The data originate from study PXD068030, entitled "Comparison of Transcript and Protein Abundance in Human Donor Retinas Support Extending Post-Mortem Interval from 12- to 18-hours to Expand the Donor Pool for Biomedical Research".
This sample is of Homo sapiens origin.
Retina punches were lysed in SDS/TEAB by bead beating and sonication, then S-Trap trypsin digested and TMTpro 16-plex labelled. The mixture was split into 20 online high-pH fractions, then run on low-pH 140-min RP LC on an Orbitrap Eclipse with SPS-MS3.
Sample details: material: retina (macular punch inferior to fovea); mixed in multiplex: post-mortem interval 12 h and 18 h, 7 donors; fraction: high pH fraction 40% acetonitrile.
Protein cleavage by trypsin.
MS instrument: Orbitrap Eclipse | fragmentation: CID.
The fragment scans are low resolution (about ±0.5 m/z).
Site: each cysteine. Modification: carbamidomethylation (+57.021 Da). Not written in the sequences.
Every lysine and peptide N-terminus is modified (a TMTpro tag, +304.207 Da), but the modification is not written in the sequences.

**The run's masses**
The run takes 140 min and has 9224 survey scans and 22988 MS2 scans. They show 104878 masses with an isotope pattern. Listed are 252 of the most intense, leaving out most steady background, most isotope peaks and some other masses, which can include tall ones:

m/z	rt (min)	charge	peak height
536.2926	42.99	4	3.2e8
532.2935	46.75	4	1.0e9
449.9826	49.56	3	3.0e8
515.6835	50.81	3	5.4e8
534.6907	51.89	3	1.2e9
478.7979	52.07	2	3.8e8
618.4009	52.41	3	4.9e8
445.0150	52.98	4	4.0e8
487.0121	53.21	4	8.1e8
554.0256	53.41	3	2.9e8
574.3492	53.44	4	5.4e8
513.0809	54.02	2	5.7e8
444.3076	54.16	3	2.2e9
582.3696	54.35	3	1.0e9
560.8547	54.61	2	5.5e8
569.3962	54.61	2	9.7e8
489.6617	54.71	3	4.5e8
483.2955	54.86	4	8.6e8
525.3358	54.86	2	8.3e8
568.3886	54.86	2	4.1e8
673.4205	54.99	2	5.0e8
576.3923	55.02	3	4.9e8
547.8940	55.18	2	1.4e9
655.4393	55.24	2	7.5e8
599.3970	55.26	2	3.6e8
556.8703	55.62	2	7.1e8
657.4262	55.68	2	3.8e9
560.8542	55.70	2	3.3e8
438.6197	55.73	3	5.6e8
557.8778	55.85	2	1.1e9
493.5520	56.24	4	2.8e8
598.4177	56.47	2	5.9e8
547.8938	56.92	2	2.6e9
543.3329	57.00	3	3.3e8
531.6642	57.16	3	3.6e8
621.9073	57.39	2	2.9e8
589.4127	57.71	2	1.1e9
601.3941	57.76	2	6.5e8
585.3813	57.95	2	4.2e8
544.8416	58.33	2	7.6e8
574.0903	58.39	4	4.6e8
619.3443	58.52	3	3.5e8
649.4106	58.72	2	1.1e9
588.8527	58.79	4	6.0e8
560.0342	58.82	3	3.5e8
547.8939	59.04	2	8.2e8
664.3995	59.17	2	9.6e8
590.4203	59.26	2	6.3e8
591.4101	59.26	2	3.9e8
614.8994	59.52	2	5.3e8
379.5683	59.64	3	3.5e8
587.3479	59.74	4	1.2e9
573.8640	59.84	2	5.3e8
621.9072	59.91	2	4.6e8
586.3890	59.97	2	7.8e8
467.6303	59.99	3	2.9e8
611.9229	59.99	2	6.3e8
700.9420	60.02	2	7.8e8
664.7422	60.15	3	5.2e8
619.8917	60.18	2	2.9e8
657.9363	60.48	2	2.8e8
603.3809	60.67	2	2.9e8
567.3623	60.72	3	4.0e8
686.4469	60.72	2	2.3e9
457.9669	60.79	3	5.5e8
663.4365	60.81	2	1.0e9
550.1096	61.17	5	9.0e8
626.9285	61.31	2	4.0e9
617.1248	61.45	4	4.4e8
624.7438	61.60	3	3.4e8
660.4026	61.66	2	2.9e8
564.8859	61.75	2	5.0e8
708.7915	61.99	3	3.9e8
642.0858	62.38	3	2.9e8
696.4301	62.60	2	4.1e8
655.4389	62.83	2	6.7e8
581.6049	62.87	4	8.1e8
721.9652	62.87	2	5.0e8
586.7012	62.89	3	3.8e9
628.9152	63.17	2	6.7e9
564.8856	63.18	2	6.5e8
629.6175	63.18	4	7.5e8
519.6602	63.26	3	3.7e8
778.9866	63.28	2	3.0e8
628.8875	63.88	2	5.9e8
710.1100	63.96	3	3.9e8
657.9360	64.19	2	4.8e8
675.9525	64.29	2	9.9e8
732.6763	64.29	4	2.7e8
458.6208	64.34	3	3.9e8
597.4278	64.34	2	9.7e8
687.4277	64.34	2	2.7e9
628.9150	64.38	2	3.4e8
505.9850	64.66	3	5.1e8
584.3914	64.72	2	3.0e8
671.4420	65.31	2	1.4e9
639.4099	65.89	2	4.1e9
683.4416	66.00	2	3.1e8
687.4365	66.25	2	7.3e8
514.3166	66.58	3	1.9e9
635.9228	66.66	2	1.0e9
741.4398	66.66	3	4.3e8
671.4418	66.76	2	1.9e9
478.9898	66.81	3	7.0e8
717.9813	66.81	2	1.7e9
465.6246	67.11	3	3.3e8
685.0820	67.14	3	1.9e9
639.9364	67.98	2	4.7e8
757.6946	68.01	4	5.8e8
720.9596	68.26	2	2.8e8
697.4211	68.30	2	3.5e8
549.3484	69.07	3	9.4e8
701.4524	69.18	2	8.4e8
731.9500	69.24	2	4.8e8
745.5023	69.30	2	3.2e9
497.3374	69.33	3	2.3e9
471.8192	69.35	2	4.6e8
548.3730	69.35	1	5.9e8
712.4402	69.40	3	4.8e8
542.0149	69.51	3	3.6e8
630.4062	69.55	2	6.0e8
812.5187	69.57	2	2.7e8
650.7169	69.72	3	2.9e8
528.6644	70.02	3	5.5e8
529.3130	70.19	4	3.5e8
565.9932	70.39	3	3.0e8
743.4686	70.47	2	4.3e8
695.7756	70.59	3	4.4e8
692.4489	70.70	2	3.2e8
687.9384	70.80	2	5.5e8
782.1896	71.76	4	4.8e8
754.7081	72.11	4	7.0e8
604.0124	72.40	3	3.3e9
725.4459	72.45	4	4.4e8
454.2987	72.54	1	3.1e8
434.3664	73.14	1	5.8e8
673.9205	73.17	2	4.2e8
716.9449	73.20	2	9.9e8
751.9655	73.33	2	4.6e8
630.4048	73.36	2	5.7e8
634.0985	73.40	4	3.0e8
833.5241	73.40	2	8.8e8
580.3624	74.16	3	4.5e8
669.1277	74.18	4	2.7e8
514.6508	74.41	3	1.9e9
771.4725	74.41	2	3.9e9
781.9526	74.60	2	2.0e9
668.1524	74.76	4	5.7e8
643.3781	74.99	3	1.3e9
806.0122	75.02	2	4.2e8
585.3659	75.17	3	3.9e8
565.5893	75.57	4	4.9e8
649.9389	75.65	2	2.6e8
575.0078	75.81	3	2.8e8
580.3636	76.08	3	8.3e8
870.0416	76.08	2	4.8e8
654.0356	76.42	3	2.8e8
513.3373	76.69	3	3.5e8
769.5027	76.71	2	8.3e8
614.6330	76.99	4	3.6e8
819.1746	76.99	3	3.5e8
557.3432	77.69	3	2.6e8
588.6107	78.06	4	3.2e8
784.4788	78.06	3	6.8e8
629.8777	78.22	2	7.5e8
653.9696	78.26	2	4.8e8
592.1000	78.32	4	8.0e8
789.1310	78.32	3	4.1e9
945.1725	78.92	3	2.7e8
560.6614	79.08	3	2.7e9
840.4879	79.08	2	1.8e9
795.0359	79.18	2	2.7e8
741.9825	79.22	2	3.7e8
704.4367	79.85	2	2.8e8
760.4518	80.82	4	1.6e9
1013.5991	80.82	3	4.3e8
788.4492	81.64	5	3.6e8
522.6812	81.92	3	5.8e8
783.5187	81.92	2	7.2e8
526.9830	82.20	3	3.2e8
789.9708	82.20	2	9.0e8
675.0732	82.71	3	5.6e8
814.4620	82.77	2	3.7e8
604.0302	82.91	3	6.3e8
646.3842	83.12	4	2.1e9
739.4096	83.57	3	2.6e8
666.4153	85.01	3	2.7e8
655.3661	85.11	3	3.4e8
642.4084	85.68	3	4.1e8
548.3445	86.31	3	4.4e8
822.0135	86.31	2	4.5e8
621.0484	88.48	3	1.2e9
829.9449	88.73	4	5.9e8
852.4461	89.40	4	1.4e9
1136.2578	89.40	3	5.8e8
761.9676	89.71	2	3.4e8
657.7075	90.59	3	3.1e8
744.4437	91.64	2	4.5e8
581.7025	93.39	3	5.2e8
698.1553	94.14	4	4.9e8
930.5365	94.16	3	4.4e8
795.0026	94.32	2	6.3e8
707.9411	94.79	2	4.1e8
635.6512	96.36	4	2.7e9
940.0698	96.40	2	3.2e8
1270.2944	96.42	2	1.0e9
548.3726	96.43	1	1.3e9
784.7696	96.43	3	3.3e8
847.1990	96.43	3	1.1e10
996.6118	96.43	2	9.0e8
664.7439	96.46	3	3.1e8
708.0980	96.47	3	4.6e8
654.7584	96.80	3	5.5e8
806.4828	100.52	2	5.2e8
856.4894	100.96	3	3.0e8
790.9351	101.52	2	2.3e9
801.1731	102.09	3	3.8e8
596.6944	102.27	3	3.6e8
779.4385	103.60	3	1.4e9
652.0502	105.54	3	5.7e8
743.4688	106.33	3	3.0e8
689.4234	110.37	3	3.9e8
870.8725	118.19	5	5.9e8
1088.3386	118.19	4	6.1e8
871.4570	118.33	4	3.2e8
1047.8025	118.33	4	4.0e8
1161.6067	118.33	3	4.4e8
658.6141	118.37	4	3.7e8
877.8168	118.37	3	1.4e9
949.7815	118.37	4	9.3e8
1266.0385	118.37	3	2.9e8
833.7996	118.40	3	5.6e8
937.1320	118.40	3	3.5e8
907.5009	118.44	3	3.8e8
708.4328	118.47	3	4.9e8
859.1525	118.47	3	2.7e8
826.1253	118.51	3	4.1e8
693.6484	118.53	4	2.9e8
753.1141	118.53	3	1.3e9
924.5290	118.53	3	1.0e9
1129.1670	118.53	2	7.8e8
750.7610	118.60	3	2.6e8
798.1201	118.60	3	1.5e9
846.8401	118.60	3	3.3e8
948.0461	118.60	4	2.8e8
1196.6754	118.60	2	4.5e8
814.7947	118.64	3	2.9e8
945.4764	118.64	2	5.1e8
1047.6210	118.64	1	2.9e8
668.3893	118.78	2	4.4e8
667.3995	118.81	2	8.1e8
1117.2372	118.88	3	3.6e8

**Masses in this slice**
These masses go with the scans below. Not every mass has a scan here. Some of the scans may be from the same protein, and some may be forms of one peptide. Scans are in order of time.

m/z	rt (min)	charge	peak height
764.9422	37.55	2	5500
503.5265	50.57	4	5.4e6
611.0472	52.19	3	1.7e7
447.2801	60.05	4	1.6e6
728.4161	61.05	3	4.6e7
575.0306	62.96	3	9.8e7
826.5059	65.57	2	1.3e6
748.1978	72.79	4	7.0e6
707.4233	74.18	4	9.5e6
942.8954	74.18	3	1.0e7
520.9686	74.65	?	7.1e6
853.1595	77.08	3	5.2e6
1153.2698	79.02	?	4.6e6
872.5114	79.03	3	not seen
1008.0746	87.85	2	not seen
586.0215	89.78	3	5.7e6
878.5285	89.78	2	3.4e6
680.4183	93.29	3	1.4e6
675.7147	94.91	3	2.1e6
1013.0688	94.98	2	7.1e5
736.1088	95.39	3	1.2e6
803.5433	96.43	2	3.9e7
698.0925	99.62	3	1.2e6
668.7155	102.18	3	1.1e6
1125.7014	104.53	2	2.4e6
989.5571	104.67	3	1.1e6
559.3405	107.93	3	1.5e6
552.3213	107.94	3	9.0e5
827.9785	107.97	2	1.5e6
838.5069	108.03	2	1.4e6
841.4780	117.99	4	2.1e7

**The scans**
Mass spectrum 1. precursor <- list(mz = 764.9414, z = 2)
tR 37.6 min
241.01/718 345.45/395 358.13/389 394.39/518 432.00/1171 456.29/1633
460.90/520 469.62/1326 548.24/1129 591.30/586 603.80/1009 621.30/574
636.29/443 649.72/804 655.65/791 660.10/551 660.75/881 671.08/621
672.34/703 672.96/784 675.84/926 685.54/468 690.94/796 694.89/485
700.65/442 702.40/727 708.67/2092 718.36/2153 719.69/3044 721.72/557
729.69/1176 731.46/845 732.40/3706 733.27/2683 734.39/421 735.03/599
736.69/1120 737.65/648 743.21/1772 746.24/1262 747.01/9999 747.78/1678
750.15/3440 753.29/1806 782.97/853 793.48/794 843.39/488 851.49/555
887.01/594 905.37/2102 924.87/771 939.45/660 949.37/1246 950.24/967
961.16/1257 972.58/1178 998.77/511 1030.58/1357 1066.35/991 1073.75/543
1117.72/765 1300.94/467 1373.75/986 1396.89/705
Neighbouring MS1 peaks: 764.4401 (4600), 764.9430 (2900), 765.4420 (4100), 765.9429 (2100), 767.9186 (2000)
Fragment assignments: no assignments
Peptide call: not identified

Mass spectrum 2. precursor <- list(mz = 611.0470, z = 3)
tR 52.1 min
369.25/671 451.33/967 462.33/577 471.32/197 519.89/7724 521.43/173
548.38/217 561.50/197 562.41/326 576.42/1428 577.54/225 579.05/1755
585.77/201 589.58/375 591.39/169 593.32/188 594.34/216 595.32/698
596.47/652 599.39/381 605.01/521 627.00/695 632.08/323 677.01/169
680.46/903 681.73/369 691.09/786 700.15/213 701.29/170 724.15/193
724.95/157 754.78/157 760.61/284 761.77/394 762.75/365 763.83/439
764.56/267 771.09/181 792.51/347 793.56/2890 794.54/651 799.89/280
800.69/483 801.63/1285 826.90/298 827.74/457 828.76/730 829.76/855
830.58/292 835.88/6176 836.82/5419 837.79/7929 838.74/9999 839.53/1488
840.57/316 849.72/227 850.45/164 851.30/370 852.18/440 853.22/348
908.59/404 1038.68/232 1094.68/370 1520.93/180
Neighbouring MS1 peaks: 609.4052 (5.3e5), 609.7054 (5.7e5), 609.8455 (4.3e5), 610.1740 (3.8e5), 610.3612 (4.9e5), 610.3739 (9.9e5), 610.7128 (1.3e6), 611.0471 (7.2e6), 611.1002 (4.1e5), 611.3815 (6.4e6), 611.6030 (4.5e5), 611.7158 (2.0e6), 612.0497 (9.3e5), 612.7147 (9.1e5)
Fragment assignments: 451.33 y1 +K, 579.05 y2 +Q, 680.46 y3 +T, 793.56 y4 +L, 908.59 y5 +D, 1094.68 y6 +W, 369.25 b1^2 +K, 462.33 b2^2 +W, 1038.68 b3 +D, 519.89 b3^2, 576.42 b4^2 +L, 627.00 b5^2 +T, 691.09 b6^2 +Q, 562.41 y2-NH3, 794.54 y4 iso1
Peptide call: KWDLTQK
Confidence: 99%

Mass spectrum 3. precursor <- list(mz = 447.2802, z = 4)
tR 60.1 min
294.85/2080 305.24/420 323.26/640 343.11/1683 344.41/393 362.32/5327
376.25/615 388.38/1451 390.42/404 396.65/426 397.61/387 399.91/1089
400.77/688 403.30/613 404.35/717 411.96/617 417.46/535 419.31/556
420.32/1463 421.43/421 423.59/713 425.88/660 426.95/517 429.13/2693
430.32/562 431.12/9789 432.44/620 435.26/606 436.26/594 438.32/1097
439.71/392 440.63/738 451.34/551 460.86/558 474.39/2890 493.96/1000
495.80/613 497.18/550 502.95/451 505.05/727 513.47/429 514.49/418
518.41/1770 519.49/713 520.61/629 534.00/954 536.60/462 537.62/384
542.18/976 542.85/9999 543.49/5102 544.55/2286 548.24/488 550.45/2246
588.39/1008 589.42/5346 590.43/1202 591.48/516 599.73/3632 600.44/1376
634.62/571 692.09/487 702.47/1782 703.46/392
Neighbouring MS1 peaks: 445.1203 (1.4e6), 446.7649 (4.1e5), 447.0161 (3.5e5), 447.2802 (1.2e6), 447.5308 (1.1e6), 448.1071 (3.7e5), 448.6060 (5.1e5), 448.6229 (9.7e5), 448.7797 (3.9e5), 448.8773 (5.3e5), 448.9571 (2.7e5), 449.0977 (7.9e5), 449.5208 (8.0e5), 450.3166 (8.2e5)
Fragment assignments: 451.34 y1 +K, 588.39 y2 +H, 294.85 y2^2, 474.39 y5^2 +FLV, 542.85 y6^2 +H, 362.32 y6^3, 404.35 b1 +V, 518.41 b2 +N, 589.42 b3 +A, 702.47 b4 +I, 420.32 b5^2 +H, 493.96 b6^2 +F, 550.45 b7^2 +L, 599.73 y7^2 or b8^2, 519.49 b2 iso1, 590.43 b3 iso1, 703.46 b4 iso1
Peptide call: VNAIHFLVHK
Confidence: 99%

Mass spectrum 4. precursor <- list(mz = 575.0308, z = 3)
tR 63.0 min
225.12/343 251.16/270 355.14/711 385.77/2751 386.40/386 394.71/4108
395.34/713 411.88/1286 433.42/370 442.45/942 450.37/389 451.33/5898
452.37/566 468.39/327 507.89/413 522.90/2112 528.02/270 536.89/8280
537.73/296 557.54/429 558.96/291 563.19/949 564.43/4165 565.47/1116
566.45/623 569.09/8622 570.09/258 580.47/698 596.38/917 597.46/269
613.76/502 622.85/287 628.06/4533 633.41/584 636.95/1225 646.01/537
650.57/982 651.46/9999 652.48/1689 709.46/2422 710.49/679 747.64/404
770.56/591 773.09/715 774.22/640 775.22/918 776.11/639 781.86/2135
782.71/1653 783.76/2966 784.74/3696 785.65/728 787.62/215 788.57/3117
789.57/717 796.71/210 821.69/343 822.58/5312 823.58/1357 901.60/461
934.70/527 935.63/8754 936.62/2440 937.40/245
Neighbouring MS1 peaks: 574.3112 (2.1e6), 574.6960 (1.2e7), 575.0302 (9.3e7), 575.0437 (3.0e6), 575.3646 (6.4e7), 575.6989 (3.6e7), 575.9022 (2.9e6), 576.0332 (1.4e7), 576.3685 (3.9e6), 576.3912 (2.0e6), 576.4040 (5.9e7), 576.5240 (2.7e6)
Fragment assignments: 451.33 y1 +K, 564.43 y2 +L, 651.46 y3 +S, 788.57 y4 +H, 394.71 y4^2, 901.60 y5 +L, 507.89 y6^2 +L, 646.01 y8^2 +YL, 596.38 b2 +QY, 709.46 b3 +L, 822.58 b4 +L, 411.88 b4^2, 935.63 b5 +L, 468.39 b5^2, 536.89 b6^2 +H, 580.47 b7^2 +S, 633.41 y3-H2O, 770.56 y4-H2O, 385.77 y4-H2O^2, 442.45 y5-H2O^2, 628.06 b8-H2O^2, 636.95 b8^2 or y8-H2O^2, 569.09 prec-H2O^3, 452.37 y1 iso1, 565.47 y2 iso1, 597.46 b2 iso1, 652.48 y3 iso1, 710.49 b3 iso1, 789.57 y4 iso1, 823.58 b4 iso1, 936.62 b5 iso1
Peptide call: QYLLLHSLK
Confidence: 99%

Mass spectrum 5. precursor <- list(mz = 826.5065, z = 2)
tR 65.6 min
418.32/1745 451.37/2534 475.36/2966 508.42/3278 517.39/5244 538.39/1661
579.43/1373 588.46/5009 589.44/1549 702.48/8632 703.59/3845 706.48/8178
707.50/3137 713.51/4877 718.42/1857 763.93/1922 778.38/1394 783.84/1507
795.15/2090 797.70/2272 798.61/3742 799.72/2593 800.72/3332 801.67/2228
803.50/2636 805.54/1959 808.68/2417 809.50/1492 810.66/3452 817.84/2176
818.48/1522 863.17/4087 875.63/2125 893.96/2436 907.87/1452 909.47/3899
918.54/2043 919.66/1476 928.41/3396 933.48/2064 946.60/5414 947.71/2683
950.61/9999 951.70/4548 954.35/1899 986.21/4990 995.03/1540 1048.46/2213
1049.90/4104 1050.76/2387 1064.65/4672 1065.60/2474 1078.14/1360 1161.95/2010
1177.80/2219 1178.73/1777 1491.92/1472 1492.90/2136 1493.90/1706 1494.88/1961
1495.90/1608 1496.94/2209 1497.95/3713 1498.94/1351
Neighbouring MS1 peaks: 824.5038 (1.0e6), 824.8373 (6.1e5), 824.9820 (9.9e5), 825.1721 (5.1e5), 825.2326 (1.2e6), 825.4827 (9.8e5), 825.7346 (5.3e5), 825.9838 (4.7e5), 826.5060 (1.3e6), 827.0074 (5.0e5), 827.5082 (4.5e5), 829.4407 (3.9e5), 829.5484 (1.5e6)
Fragment assignments: 451.37 y1 +K, 538.39 y2 +S, 706.48 y4 +PA, 950.61 y6 +PF, 1064.65 y7 +N, 1177.80 y8 +I, 475.36 b2 +GI, 588.46 b3 +I, 702.48 b4 +N, 946.60 b6 +PF, 589.44 b3 iso1, 703.59 b4 iso1, 707.50 y4 iso1, 947.71 b6 iso1, 951.70 y6 iso1, 1065.60 y7 iso1, 1178.73 y8 iso1
Peptide call: GIINPFPASK
Confidence: 99%

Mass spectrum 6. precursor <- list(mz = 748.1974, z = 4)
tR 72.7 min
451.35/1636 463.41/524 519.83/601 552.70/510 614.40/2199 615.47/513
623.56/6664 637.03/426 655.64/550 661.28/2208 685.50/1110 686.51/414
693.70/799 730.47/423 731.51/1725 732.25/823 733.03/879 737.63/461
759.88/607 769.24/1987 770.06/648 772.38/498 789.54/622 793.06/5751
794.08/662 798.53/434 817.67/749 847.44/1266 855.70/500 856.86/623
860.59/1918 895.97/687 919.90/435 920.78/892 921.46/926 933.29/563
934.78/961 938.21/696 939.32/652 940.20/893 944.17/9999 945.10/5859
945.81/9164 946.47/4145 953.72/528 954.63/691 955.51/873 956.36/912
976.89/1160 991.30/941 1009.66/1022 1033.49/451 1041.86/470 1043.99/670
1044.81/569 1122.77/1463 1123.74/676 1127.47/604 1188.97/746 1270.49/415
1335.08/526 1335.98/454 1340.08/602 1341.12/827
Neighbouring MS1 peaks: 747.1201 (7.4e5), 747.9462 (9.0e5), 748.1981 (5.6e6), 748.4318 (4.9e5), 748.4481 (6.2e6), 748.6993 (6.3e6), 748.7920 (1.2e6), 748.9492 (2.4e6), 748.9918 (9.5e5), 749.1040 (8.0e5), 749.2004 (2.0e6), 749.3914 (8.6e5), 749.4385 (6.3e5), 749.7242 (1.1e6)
Fragment assignments: 451.35 y1 +K, 614.40 y2 +Y, 685.50 y3 +A, 798.53 y4 +L, 1009.66 y6 +PN, 1122.77 y7 +L, 933.29 y13^2, 976.89 y14^2 +S, 737.63 b1 +K, 463.41 b3^2 +TS, 637.03 b6^2 +LSF, 934.78 b11^2, 623.56 b11^3, 991.30 b12^2 +L, 661.28 b12^3, 731.51 b14^3 +PN, 769.24 b15^3 +L, 1188.97 b16^2 +A, 793.06 b16^3, 1270.49 b17^2 +Y, 847.44 b17^3, 615.47 y2 iso1, 686.51 y3 iso1, 1123.74 y7 iso1
Peptide call: KTSLSFLNRPDLPNLAYK
Confidence: 99%

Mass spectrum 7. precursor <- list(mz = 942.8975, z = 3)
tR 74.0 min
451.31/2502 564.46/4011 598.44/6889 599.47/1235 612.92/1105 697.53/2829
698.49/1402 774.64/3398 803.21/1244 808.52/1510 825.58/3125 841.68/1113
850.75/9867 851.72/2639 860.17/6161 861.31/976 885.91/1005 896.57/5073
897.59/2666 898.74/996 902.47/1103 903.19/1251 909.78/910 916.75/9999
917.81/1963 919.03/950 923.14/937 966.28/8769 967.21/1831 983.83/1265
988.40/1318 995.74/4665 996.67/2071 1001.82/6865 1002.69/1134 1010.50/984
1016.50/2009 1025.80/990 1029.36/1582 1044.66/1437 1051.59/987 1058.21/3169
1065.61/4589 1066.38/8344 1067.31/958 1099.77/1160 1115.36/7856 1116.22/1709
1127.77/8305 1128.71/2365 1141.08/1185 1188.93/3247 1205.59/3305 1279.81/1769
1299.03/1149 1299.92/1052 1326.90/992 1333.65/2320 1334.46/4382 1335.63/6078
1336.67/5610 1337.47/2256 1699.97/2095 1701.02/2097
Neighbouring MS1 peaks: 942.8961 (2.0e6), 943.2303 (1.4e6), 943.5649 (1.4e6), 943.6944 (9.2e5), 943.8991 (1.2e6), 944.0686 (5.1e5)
Fragment assignments: 451.31 y1 +K, 598.44 y2 +F, 697.53 y3 +V, 825.58 y4 +Q, 896.57 y5 +A, 995.74 y6 +V, 1279.81 y9 +GNI, 1699.97 y13, 850.75 y13^2, 1205.59 y16^2 +YNK, 1127.77 b4, 564.46 b4^2, 612.92 b5^2 +P, 774.64 b8^2 +PPE, 803.21 b9^2 +G, 860.17 b10^2 +N, 916.75 b11^2 +I, 966.28 b12^2 +V, 1001.82 b13^2 +A, 1065.61 b14^2 +Q, 1115.36 b15^2 +V, 1188.93 b16^2 +F, 808.52 y4-NH3, 841.68 y13-H2O^2, 1099.77 a4, 599.47 y2 iso1, 698.49 y3 iso1, 897.59 y5 iso1, 996.67 y6 iso1, 1128.71 b4 iso1
Peptide call: IYNKPPPEGNIVAQVFK
Confidence: 99%

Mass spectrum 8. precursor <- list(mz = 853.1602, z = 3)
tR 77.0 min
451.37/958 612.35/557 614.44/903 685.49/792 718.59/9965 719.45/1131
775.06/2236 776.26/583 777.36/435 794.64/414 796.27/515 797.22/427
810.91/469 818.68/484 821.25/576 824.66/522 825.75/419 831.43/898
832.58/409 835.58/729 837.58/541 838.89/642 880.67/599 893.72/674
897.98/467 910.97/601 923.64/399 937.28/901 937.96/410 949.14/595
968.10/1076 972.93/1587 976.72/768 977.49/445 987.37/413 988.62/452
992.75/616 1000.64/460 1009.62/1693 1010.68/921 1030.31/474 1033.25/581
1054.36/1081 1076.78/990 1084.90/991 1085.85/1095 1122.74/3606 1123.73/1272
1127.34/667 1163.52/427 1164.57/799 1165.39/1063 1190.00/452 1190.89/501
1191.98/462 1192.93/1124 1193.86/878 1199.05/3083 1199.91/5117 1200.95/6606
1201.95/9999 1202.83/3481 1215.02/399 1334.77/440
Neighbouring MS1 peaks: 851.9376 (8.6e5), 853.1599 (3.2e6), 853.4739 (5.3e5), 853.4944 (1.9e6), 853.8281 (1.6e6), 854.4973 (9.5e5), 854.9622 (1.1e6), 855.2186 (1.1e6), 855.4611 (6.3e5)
Relative to scan 6, this peptide measures about 432.30 Da lighter. Shared peaks include scan 6's y1, y2, y3, y6, y7 and y14^2. Moved by the same mass, divided by the ion's charge: scan 6's b11^2 to 718.59 (b10^2 here), b12^2 to 775.06 (b11^2 here), b16^2 to 972.93 (b15^2 here), b17^2 to 1054.36 (b16^2 here).
Fragment assignments: 451.37 y1 +K, 614.44 y2 +Y, 685.49 y3 +A, 1009.62 y6 +PNL, 1122.74 y7 +L, 1334.77 y9 +PD, 976.72 y14^2, 1033.25 y15^2 +L, 1076.78 y16^2 +S, 718.59 b10^2, 775.06 b11^2 +L, 880.67 b13^2 +PN, 937.28 b14^2 +L, 972.93 b15^2 +A, 1054.36 b16^2 +Y, 1010.68 y6 iso1, 1123.73 y7 iso1
Peptide call: TSLSFLNRPDLPNLAYK
Confidence: 99%

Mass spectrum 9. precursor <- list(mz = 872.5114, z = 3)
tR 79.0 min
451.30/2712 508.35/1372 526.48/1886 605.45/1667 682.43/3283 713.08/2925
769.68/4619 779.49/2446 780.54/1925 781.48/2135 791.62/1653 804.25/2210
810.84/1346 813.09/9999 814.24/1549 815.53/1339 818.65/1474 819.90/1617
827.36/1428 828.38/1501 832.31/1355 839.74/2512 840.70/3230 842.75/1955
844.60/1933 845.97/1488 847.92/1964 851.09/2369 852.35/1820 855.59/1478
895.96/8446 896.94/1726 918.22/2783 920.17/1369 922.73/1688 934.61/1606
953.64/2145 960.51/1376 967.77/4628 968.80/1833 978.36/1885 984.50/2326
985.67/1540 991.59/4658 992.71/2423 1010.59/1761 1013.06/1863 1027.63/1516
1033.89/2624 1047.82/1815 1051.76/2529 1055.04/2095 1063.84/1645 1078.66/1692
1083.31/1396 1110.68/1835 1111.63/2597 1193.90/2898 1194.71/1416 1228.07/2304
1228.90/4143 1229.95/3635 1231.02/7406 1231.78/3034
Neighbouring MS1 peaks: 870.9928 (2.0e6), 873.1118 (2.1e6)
Fragment assignments: 451.30 y1 +K, 682.43 y3 +CA, 781.48 y4 +V, 991.59 y6 +PL, 1078.66 y7 +S, 1027.63 y13^2, 1051.76 b4, 526.48 b4^2, 713.08 b7^2 +PFE, 769.68 b8^2 +L, 813.09 b9^2 +S, 918.22 b11^2 +PL, 967.77 b12^2 +V, 1047.82 b13^2 +C, 1083.31 b14^2 +A, 992.71 y6 iso1
Peptide call: WAGKPFELSPLVCAK
Confidence: 99%

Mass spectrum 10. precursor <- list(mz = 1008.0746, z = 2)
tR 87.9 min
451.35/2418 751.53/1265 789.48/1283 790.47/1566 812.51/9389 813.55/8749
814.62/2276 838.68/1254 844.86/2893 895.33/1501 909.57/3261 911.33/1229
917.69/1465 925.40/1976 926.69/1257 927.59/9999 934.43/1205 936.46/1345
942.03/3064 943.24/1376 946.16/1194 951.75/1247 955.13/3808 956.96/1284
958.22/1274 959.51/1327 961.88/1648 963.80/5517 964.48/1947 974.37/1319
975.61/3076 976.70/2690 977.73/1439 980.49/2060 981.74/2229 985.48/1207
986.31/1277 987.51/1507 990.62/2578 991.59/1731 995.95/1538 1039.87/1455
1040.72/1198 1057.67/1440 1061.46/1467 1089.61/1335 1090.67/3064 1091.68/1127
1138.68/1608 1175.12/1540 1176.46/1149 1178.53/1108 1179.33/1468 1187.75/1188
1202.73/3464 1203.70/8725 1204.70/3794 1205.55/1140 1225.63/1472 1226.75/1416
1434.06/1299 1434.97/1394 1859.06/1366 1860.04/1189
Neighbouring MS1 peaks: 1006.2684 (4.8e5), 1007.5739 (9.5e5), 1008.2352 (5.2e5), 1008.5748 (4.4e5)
Fragment assignments: 451.35 y1 +K, 812.51 y4 +PTY, 1225.63 y7 +WNI, 789.48 b4, 975.61 b5 +W, 1089.61 b6 +N, 1202.73 b7 +I, 1226.75 y7 iso1
Peptide call: WQGLWNIPTYK at M+1
Confidence: 60%
Other candidates: other (40%)

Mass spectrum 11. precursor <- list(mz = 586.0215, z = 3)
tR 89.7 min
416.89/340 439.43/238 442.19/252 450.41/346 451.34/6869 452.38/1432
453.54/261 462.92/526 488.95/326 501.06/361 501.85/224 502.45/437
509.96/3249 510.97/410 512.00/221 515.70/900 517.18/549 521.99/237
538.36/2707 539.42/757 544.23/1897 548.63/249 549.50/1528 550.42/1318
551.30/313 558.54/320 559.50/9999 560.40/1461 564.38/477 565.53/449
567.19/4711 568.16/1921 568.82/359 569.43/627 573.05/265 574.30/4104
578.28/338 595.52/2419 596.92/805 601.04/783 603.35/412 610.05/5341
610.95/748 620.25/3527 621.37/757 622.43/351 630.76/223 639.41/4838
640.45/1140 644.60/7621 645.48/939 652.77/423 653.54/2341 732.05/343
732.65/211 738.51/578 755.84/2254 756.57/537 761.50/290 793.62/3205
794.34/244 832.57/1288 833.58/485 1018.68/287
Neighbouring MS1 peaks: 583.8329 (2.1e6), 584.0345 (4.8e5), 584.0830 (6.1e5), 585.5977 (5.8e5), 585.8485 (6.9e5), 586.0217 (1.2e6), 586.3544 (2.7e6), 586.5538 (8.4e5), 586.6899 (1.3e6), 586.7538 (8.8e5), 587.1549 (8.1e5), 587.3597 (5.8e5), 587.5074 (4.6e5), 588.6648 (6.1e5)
Fragment assignments: 451.34 y1 +K, 538.36 y2 +S, 639.41 y3 +T, 738.51 y4 +V, 462.92 y5^2 +W, 761.50 b4, 832.57 b5 +A, 1018.68 b6 +W, 509.96 b6^2, 559.50 b7^2 +V, 610.05 b8^2 +T, 653.54 b9^2 +S, 644.60 b9-H2O^2, 620.25 a3, 452.38 y1 iso1, 539.42 y2 iso1, 640.45 y3 iso1, 833.58 b5 iso1
Peptide call: ETLLAWVTSK
Confidence: 99%

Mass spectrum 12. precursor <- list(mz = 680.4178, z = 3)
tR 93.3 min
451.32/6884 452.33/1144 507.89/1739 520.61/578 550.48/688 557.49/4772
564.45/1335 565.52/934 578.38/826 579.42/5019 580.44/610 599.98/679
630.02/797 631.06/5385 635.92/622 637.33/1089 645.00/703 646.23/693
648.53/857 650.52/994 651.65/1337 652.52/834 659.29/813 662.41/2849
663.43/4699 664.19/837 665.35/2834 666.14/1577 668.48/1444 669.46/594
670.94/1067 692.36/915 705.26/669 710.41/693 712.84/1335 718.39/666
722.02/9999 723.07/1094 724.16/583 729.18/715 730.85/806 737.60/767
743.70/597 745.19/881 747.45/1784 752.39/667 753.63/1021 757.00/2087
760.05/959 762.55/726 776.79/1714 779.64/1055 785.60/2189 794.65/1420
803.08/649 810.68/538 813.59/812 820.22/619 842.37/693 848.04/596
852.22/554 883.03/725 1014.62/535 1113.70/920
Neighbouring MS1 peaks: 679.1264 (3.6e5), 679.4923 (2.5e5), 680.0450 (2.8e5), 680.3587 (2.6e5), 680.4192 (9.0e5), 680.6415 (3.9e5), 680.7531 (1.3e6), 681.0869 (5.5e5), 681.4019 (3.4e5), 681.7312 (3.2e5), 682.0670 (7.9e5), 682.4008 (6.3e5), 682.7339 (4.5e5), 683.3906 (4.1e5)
Fragment assignments: 451.32 y1 +K, 579.42 y2 +Q, 692.36 y3 +L, 779.64 y4 +S, 747.45 b4, 1014.62 b7 +PVA, 507.89 b7^2, 1113.70 b8 +V, 557.49 b8^2, 631.06 b9^2 +F, 730.85 b11^2 +SL, 762.55 y4-NH3, 722.02 b11-H2O^2, 452.33 y1 iso1, 580.44 y2 iso1
Peptide call: LESLPVAVFSLQK
Confidence: 99%

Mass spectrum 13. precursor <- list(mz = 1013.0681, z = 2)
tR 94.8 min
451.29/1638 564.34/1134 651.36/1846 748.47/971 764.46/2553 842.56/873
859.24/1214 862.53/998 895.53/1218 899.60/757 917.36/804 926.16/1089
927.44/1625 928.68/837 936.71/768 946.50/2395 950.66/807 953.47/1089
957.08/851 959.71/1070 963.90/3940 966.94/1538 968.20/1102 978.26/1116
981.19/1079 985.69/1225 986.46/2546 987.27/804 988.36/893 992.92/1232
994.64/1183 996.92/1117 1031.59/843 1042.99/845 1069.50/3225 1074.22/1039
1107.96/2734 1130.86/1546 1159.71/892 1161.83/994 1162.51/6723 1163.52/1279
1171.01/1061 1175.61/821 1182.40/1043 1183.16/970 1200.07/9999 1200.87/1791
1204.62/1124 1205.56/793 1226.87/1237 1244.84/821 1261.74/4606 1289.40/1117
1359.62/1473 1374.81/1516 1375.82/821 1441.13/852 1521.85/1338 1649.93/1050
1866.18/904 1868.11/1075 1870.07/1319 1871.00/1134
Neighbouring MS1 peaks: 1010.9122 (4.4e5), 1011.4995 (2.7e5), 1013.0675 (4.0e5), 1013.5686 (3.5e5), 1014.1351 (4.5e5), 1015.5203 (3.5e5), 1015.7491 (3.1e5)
Fragment assignments: 748.47 y7, 895.53 y8 +F, 994.64 y9 +V, 1204.62 y11 +PL, 1261.74 y12 +G, 1374.81 y13 +I, 1521.85 y14 +F, 1649.93 y15 +Q, 651.36 b3 +AQF, 764.46 b4 +I, 1031.59 b7 +GPL, 1130.86 b8 +V, 1205.56 y11 iso1, 1375.82 y13 iso1
Peptide call: AQFIGPLVFGGMNLTR
Confidence: 99%

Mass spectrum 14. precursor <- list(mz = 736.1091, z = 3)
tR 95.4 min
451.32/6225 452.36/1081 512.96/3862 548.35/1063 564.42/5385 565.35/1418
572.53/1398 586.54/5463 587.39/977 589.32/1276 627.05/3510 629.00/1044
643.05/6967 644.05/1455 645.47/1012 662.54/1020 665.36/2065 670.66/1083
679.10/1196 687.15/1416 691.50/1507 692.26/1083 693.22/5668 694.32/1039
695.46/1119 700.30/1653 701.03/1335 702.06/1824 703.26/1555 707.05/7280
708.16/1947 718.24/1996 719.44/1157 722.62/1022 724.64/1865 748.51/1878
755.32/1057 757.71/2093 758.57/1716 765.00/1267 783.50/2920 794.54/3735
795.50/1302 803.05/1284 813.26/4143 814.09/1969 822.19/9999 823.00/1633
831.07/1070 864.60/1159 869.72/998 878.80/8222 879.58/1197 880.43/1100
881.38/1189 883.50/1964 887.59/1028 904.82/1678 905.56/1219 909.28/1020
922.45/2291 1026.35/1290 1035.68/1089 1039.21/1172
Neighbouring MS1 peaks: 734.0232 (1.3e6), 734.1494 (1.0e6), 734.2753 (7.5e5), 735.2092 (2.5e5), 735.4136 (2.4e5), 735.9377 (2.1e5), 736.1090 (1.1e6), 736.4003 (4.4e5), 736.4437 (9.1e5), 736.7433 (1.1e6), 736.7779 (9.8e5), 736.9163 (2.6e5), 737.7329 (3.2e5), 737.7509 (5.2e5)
Fragment assignments: 451.32 y1 +K, 564.42 y2 +I, 693.22 y3 +E, 794.54 y4 +T, 922.45 y5 +Q, 1035.68 y6 +L, 645.47 b3 +LNL, 512.96 b6^2 +LHE, 586.54 b7^2 +F, 643.05 b8^2 +L, 707.05 b9^2 +Q, 757.71 b10^2 +T, 822.19 b11^2 +E, 878.80 b12^2 +I, 452.36 y1 iso1, 565.35 y2 iso1, 694.32 y3 iso1, 795.50 y4 iso1
Peptide call: LNLLHEFLQTEIK
Confidence: 99%

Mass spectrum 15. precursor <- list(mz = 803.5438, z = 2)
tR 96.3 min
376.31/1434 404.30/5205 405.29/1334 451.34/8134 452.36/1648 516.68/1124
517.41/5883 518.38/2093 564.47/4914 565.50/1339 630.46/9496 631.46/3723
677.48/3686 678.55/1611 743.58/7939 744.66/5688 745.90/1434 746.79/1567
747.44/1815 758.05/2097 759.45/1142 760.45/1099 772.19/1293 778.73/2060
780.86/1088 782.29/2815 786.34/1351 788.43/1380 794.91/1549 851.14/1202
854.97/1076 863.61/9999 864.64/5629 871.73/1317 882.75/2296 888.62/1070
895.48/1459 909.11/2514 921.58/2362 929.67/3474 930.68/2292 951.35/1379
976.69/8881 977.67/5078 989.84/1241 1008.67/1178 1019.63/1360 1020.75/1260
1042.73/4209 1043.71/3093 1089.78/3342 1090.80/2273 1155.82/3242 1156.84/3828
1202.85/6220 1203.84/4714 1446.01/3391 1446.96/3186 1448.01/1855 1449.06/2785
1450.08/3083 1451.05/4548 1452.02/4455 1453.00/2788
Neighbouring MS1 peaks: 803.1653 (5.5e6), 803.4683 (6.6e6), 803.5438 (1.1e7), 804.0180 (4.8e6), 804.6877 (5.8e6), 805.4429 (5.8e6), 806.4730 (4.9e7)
Fragment assignments: 451.34 y1 +K, 564.47 y2 +L, 677.48 y3 +L, 863.61 y5 +GE, 976.69 y6 +I, 1089.78 y7 +I, 1202.85 y8 +L, 404.30 b1 +V, 517.41 b2 +L, 630.46 b3 +I, 743.58 b4 +I, 929.67 b6 +GE, 1042.73 b7 +L, 1155.82 b8 +L, 376.31 a1, 794.91 prec-H2O^2, 405.29 b1 iso1, 452.36 y1 iso1, 518.38 b2 iso1, 565.50 y2 iso1, 631.46 b3 iso1, 678.55 y3 iso1, 864.64 y5 iso1, 930.68 b6 iso1, 977.67 y6 iso1, 1043.71 b7 iso1, 1090.80 y7 iso1, 1203.84 y8 iso1
Peptide call: VLIIGELLK
Confidence: 99%

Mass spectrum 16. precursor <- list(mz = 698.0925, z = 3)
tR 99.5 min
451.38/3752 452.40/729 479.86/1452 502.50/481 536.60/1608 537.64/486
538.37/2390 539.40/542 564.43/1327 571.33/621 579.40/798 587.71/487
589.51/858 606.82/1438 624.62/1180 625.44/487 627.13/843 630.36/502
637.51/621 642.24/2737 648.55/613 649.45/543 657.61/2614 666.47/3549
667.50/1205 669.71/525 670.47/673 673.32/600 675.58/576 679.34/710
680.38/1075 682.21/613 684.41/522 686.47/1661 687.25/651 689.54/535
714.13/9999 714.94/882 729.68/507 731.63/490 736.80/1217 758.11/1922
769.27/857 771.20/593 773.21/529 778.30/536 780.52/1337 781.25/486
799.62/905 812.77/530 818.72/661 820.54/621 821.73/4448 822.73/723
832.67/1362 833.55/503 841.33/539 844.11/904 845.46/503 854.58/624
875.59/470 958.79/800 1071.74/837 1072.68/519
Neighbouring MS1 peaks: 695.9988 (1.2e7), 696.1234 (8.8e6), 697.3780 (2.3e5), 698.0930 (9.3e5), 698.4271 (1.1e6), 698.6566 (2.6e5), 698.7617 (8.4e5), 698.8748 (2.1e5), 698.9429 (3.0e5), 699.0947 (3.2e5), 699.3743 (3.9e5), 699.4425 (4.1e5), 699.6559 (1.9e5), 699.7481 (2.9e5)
Fragment assignments: 451.38 y1 +K, 538.37 y2 +S, 666.47 y3 +Q, 624.62 y8^2, 731.63 b4, 845.46 b5 +N, 958.79 b6 +L, 479.86 b6^2, 1071.74 b7 +L, 536.60 b7^2, 657.61 b9^2 +QN, 714.13 b10^2 +I, 821.73 b12^2 +QS, 875.59 y5-H2O, 769.27 b11-H2O^2, 452.40 y1 iso1, 539.40 y2 iso1, 667.50 y3 iso1, 1072.68 b7 iso1
Peptide call: ALLENLLQNIQSK
Confidence: 99%

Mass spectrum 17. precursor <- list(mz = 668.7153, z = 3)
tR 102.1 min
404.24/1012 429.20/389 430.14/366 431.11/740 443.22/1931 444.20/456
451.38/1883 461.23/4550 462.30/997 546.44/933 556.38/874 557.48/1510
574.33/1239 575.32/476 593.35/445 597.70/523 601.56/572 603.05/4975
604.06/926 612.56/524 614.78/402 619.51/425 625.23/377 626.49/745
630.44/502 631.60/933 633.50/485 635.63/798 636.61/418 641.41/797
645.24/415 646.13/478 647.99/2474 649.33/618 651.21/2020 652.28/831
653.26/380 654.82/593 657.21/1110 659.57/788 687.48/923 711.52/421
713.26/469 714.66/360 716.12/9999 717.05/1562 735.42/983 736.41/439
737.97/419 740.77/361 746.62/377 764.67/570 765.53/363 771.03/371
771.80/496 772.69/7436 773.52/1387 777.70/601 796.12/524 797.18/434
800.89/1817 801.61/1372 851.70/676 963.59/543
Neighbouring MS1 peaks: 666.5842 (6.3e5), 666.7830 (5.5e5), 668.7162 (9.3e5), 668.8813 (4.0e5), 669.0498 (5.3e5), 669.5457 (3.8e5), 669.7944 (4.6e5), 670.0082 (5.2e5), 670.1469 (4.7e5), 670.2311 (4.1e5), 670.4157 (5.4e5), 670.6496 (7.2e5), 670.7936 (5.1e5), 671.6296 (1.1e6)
Fragment assignments: 404.24 y3 +TQR, 461.23 y4 +G, 574.33 y5 +L, 687.48 y6 +L, 735.42 b4, 546.44 b7^2 +PVC, 603.05 b8^2 +L, 716.12 b10^2 +LL, 772.69 b11^2 +L, 800.89 b12^2 +G, 443.22 y4-H2O, 556.38 y5-H2O, 462.30 y4 iso1, 575.32 y5 iso1
Peptide call: LDAMPVCLLLLGTQR
Confidence: 99%

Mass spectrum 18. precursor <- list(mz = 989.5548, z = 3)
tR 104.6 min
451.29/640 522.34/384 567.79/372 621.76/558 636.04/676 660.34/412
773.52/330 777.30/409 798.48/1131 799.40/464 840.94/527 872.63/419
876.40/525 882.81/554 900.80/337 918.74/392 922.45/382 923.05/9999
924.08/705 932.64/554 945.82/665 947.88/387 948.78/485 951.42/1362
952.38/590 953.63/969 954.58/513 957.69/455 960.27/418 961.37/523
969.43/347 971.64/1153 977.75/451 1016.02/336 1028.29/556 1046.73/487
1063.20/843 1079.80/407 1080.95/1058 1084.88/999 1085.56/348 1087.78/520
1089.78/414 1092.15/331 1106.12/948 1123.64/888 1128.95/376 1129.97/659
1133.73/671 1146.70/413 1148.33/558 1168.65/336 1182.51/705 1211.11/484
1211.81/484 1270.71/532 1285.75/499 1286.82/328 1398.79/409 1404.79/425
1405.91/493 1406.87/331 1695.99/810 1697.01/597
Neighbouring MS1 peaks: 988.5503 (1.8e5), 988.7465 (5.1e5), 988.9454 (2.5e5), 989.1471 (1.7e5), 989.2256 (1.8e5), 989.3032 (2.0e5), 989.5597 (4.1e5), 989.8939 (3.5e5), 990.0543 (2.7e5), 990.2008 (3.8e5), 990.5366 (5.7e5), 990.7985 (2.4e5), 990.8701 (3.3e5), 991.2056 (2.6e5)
Fragment assignments: 660.34 b4, 773.52 b5 +L, 872.63 b6 +V, 1133.73 b8 +NF, 1270.71 b9 +H, 636.04 b9^2, 971.64 b15^2, 1028.29 b16^2 +L, 1084.88 b17^2 +L, 1168.65 y10-NH3
Peptide call: QGGLLVNFHPSILTCLLPQ(deam)LTSPR
Confidence: 65%
Other candidates: QGGLLVNFHPSILTCLLPQLTSPR at M+1 (15%); other (20%)
The 1 Da shift has two readings: isotope or deamidation.

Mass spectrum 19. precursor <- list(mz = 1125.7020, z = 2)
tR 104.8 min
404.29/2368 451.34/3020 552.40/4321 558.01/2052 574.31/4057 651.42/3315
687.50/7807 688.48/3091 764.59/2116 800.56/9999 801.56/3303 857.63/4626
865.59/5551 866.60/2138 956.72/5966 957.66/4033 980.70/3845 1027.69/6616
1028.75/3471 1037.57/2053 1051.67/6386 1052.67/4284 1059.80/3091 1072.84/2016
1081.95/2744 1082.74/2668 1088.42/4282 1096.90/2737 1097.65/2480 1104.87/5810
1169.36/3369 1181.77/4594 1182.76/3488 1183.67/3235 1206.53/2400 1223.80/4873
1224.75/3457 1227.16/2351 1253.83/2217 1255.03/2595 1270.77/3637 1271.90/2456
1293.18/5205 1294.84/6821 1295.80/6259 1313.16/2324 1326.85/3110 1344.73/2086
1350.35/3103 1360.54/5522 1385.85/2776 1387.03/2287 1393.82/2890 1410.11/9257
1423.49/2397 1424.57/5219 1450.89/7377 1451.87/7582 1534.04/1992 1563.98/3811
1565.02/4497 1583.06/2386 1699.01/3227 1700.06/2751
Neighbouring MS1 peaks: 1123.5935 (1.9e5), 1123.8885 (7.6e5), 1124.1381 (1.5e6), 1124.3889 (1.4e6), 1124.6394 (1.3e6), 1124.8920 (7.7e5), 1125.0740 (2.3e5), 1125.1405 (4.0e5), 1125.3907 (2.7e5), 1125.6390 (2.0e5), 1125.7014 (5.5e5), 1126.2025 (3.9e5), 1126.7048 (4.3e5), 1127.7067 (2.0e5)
Fragment assignments: 451.34 y1 +K, 552.40 y2 +T, 651.42 y3 +V, 764.59 y4 +L, 865.59 y5 +T, 980.70 y6 +D, 1051.67 y7 +A, 1223.80 y9 +TA, 1294.84 y10 +A, 1393.82 y11 +V, 1450.89 y12 +G, 1563.98 y13 +I, 404.29 b1 +V, 574.31 b3 +VA, 687.50 b4 +L, 800.56 b5 +I, 857.63 b6 +G, 956.72 b7 +V, 1027.69 b8 +A, 1270.77 b11 +TAA, 1385.85 b12 +D, 1699.01 b15 +TLV, 1181.77 b10-H2O, 1253.83 b11-NH3, 688.48 b4 iso1, 801.56 b5 iso1, 866.60 y5 iso1, 957.66 b7 iso1, 1028.75 b8 iso1, 1052.67 y7 iso1, 1182.76 b10-H2O iso1, 1224.75 y9 iso1, 1271.90 b11 iso1, 1295.80 y10 iso1, 1387.03 b12 iso1, 1451.87 y12 iso1, 1565.02 y13 iso1, 1700.06 b15 iso1
Peptide call: VVALIGVATAADTLVTK
Confidence: 99%

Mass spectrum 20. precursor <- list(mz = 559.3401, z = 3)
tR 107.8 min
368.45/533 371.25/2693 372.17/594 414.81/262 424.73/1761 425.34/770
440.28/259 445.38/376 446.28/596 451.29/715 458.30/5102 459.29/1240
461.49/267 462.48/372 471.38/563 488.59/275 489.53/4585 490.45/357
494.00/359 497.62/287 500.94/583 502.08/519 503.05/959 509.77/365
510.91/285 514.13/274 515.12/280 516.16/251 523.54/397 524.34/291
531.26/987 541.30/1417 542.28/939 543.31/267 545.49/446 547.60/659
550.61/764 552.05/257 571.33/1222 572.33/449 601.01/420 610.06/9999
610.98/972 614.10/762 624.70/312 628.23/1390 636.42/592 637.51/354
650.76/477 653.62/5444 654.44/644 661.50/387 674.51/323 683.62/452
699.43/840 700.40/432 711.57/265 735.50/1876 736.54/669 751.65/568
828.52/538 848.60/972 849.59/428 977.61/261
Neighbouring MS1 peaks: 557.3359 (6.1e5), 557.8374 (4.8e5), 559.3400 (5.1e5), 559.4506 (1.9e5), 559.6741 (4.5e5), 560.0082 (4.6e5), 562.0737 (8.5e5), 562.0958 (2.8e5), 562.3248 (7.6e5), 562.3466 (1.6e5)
Fragment assignments: 371.25 y3 +PVR, 458.30 y4 +S, 571.33 y5 +L, 699.43 y6 +Q, 828.52 y7 +E, 414.81 y7^2, 471.38 y8^2 +L, 636.42 b3 +LFA, 735.50 b4 +V, 848.60 b5 +L, 977.61 b6 +E, 489.53 b6^2, 610.06 b8^2 +QL, 653.62 b9^2 +S, 440.28 y4-H2O, 372.17 y3 iso1, 459.29 y4 iso1, 572.33 y5 iso1, 700.40 y6 iso1, 736.54 b4 iso1, 849.59 b5 iso1
Peptide call: LFAVLEQLSPVR
Confidence: 99%

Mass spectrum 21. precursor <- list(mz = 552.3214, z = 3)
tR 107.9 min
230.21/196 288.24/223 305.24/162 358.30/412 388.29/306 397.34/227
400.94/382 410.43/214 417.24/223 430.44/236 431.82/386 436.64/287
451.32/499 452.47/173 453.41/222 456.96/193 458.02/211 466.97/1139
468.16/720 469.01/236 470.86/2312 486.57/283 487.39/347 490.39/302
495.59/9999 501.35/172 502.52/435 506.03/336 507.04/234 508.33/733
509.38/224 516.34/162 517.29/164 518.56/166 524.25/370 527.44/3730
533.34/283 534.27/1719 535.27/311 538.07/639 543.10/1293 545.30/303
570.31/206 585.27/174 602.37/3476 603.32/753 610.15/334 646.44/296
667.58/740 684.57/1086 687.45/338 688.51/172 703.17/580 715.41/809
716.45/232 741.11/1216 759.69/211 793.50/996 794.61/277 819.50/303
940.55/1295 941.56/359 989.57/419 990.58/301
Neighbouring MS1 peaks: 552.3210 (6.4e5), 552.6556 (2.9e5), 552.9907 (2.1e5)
Fragment assignments: 288.24 y2 +IR, 417.24 y3 +E, 545.30 y4 +Q, 602.37 y5 +G, 715.41 y6 +L, 358.30 y6^2, 431.82 y7^2 +F, 646.44 b3 +LLD, 793.50 b4 +F, 940.55 b5 +F, 470.86 b5^2, 527.44 b6^2 +L, 684.57 b9^2 +GQE, 741.11 b10^2 +I, 603.32 y5 iso1, 716.45 y6 iso1, 794.61 b4 iso1, 941.56 b5 iso1
Peptide call: LLDFFLGQEIR
Confidence: 99%

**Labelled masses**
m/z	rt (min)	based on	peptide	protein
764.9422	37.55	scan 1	unlabelled	-
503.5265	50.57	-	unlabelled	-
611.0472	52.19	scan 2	KWDLTQK	KIF21A
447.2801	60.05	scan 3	VNAIHFLVHK	ARHGAP10
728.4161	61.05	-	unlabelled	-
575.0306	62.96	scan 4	QYLLLHSLK	CAND1
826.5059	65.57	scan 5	GIINPFPASK	KIF21A
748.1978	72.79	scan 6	KTSLSFLNRPDLPNLAYK	ABHD10
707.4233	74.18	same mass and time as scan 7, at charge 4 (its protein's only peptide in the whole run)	IYNKPPPEGNIVAQVFK	SLC15A2 (rests on one peptide)
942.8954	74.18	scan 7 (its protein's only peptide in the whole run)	IYNKPPPEGNIVAQVFK	SLC15A2 (rests on one peptide)
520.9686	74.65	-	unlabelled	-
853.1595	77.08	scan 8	TSLSFLNRPDLPNLAYK	ABHD10
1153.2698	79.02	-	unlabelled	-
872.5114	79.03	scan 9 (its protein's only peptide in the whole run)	WAGKPFELSPLVCAK	ZC3HC1 (rests on one peptide)
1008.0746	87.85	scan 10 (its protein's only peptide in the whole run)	WQGLWNIPTYK at M+1 (uncertain)	PTDSS2, if the peptide is right (rests on one peptide)
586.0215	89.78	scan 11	ETLLAWVTSK	MON1B
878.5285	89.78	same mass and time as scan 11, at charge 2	ETLLAWVTSK	MON1B
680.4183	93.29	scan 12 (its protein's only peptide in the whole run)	LESLPVAVFSLQK	LRRC8D (rests on one peptide)
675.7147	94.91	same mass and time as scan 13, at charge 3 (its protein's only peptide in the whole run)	AQFIGPLVFGGMNLTR	PDCL3 (rests on one peptide)
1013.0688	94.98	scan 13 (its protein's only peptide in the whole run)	AQFIGPLVFGGMNLTR	PDCL3 (rests on one peptide)
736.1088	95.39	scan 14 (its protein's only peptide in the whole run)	LNLLHEFLQTEIK	DNMT1 (rests on one peptide)
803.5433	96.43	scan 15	VLIIGELLK	CCT6A (or a close relative)
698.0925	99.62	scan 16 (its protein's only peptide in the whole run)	ALLENLLQNIQSK	INPP4B (rests on one peptide)
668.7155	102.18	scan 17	LDAMPVCLLLLGTQR	MON1B
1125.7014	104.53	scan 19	VVALIGVATAADTLVTK	ABHD10
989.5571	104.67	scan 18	QGGLLVNFHPSILTCLLPQ(deam)LTSPR (uncertain)	CAND1, if the peptide is right
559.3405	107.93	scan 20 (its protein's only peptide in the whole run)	LFAVLEQLSPVR	WRAP73 (rests on one peptide)
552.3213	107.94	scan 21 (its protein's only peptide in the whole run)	LLDFFLGQEIR	CNNM4 (rests on one peptide)
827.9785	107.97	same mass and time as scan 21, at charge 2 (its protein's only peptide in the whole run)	LLDFFLGQEIR	CNNM4 (rests on one peptide)
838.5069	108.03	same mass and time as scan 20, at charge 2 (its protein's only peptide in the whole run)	LFAVLEQLSPVR	WRAP73 (rests on one peptide)
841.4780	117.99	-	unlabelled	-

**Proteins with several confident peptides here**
- Scans 2 and 5: 2 peptides of Kinesin-like protein KIF21A (KIF21A, Q7Z4S6). These scans cover residues 1321-1330 and 1567-1573 of its 1674 residues.
- Scans 6, 8 and 19: 3 peptides of Palmitoyl-protein thioesterase ABHD10, mitochondrial (ABHD10, Q9NUJ1). These scans cover residues 52-69 and 169-185 of its 306 residues.
- Scans 11 and 17: 2 peptides of Vacuolar fusion protein MON1 homolog B (MON1B, Q7L1V2). These scans cover residues 343-357 and 476-485 of its 547 residues.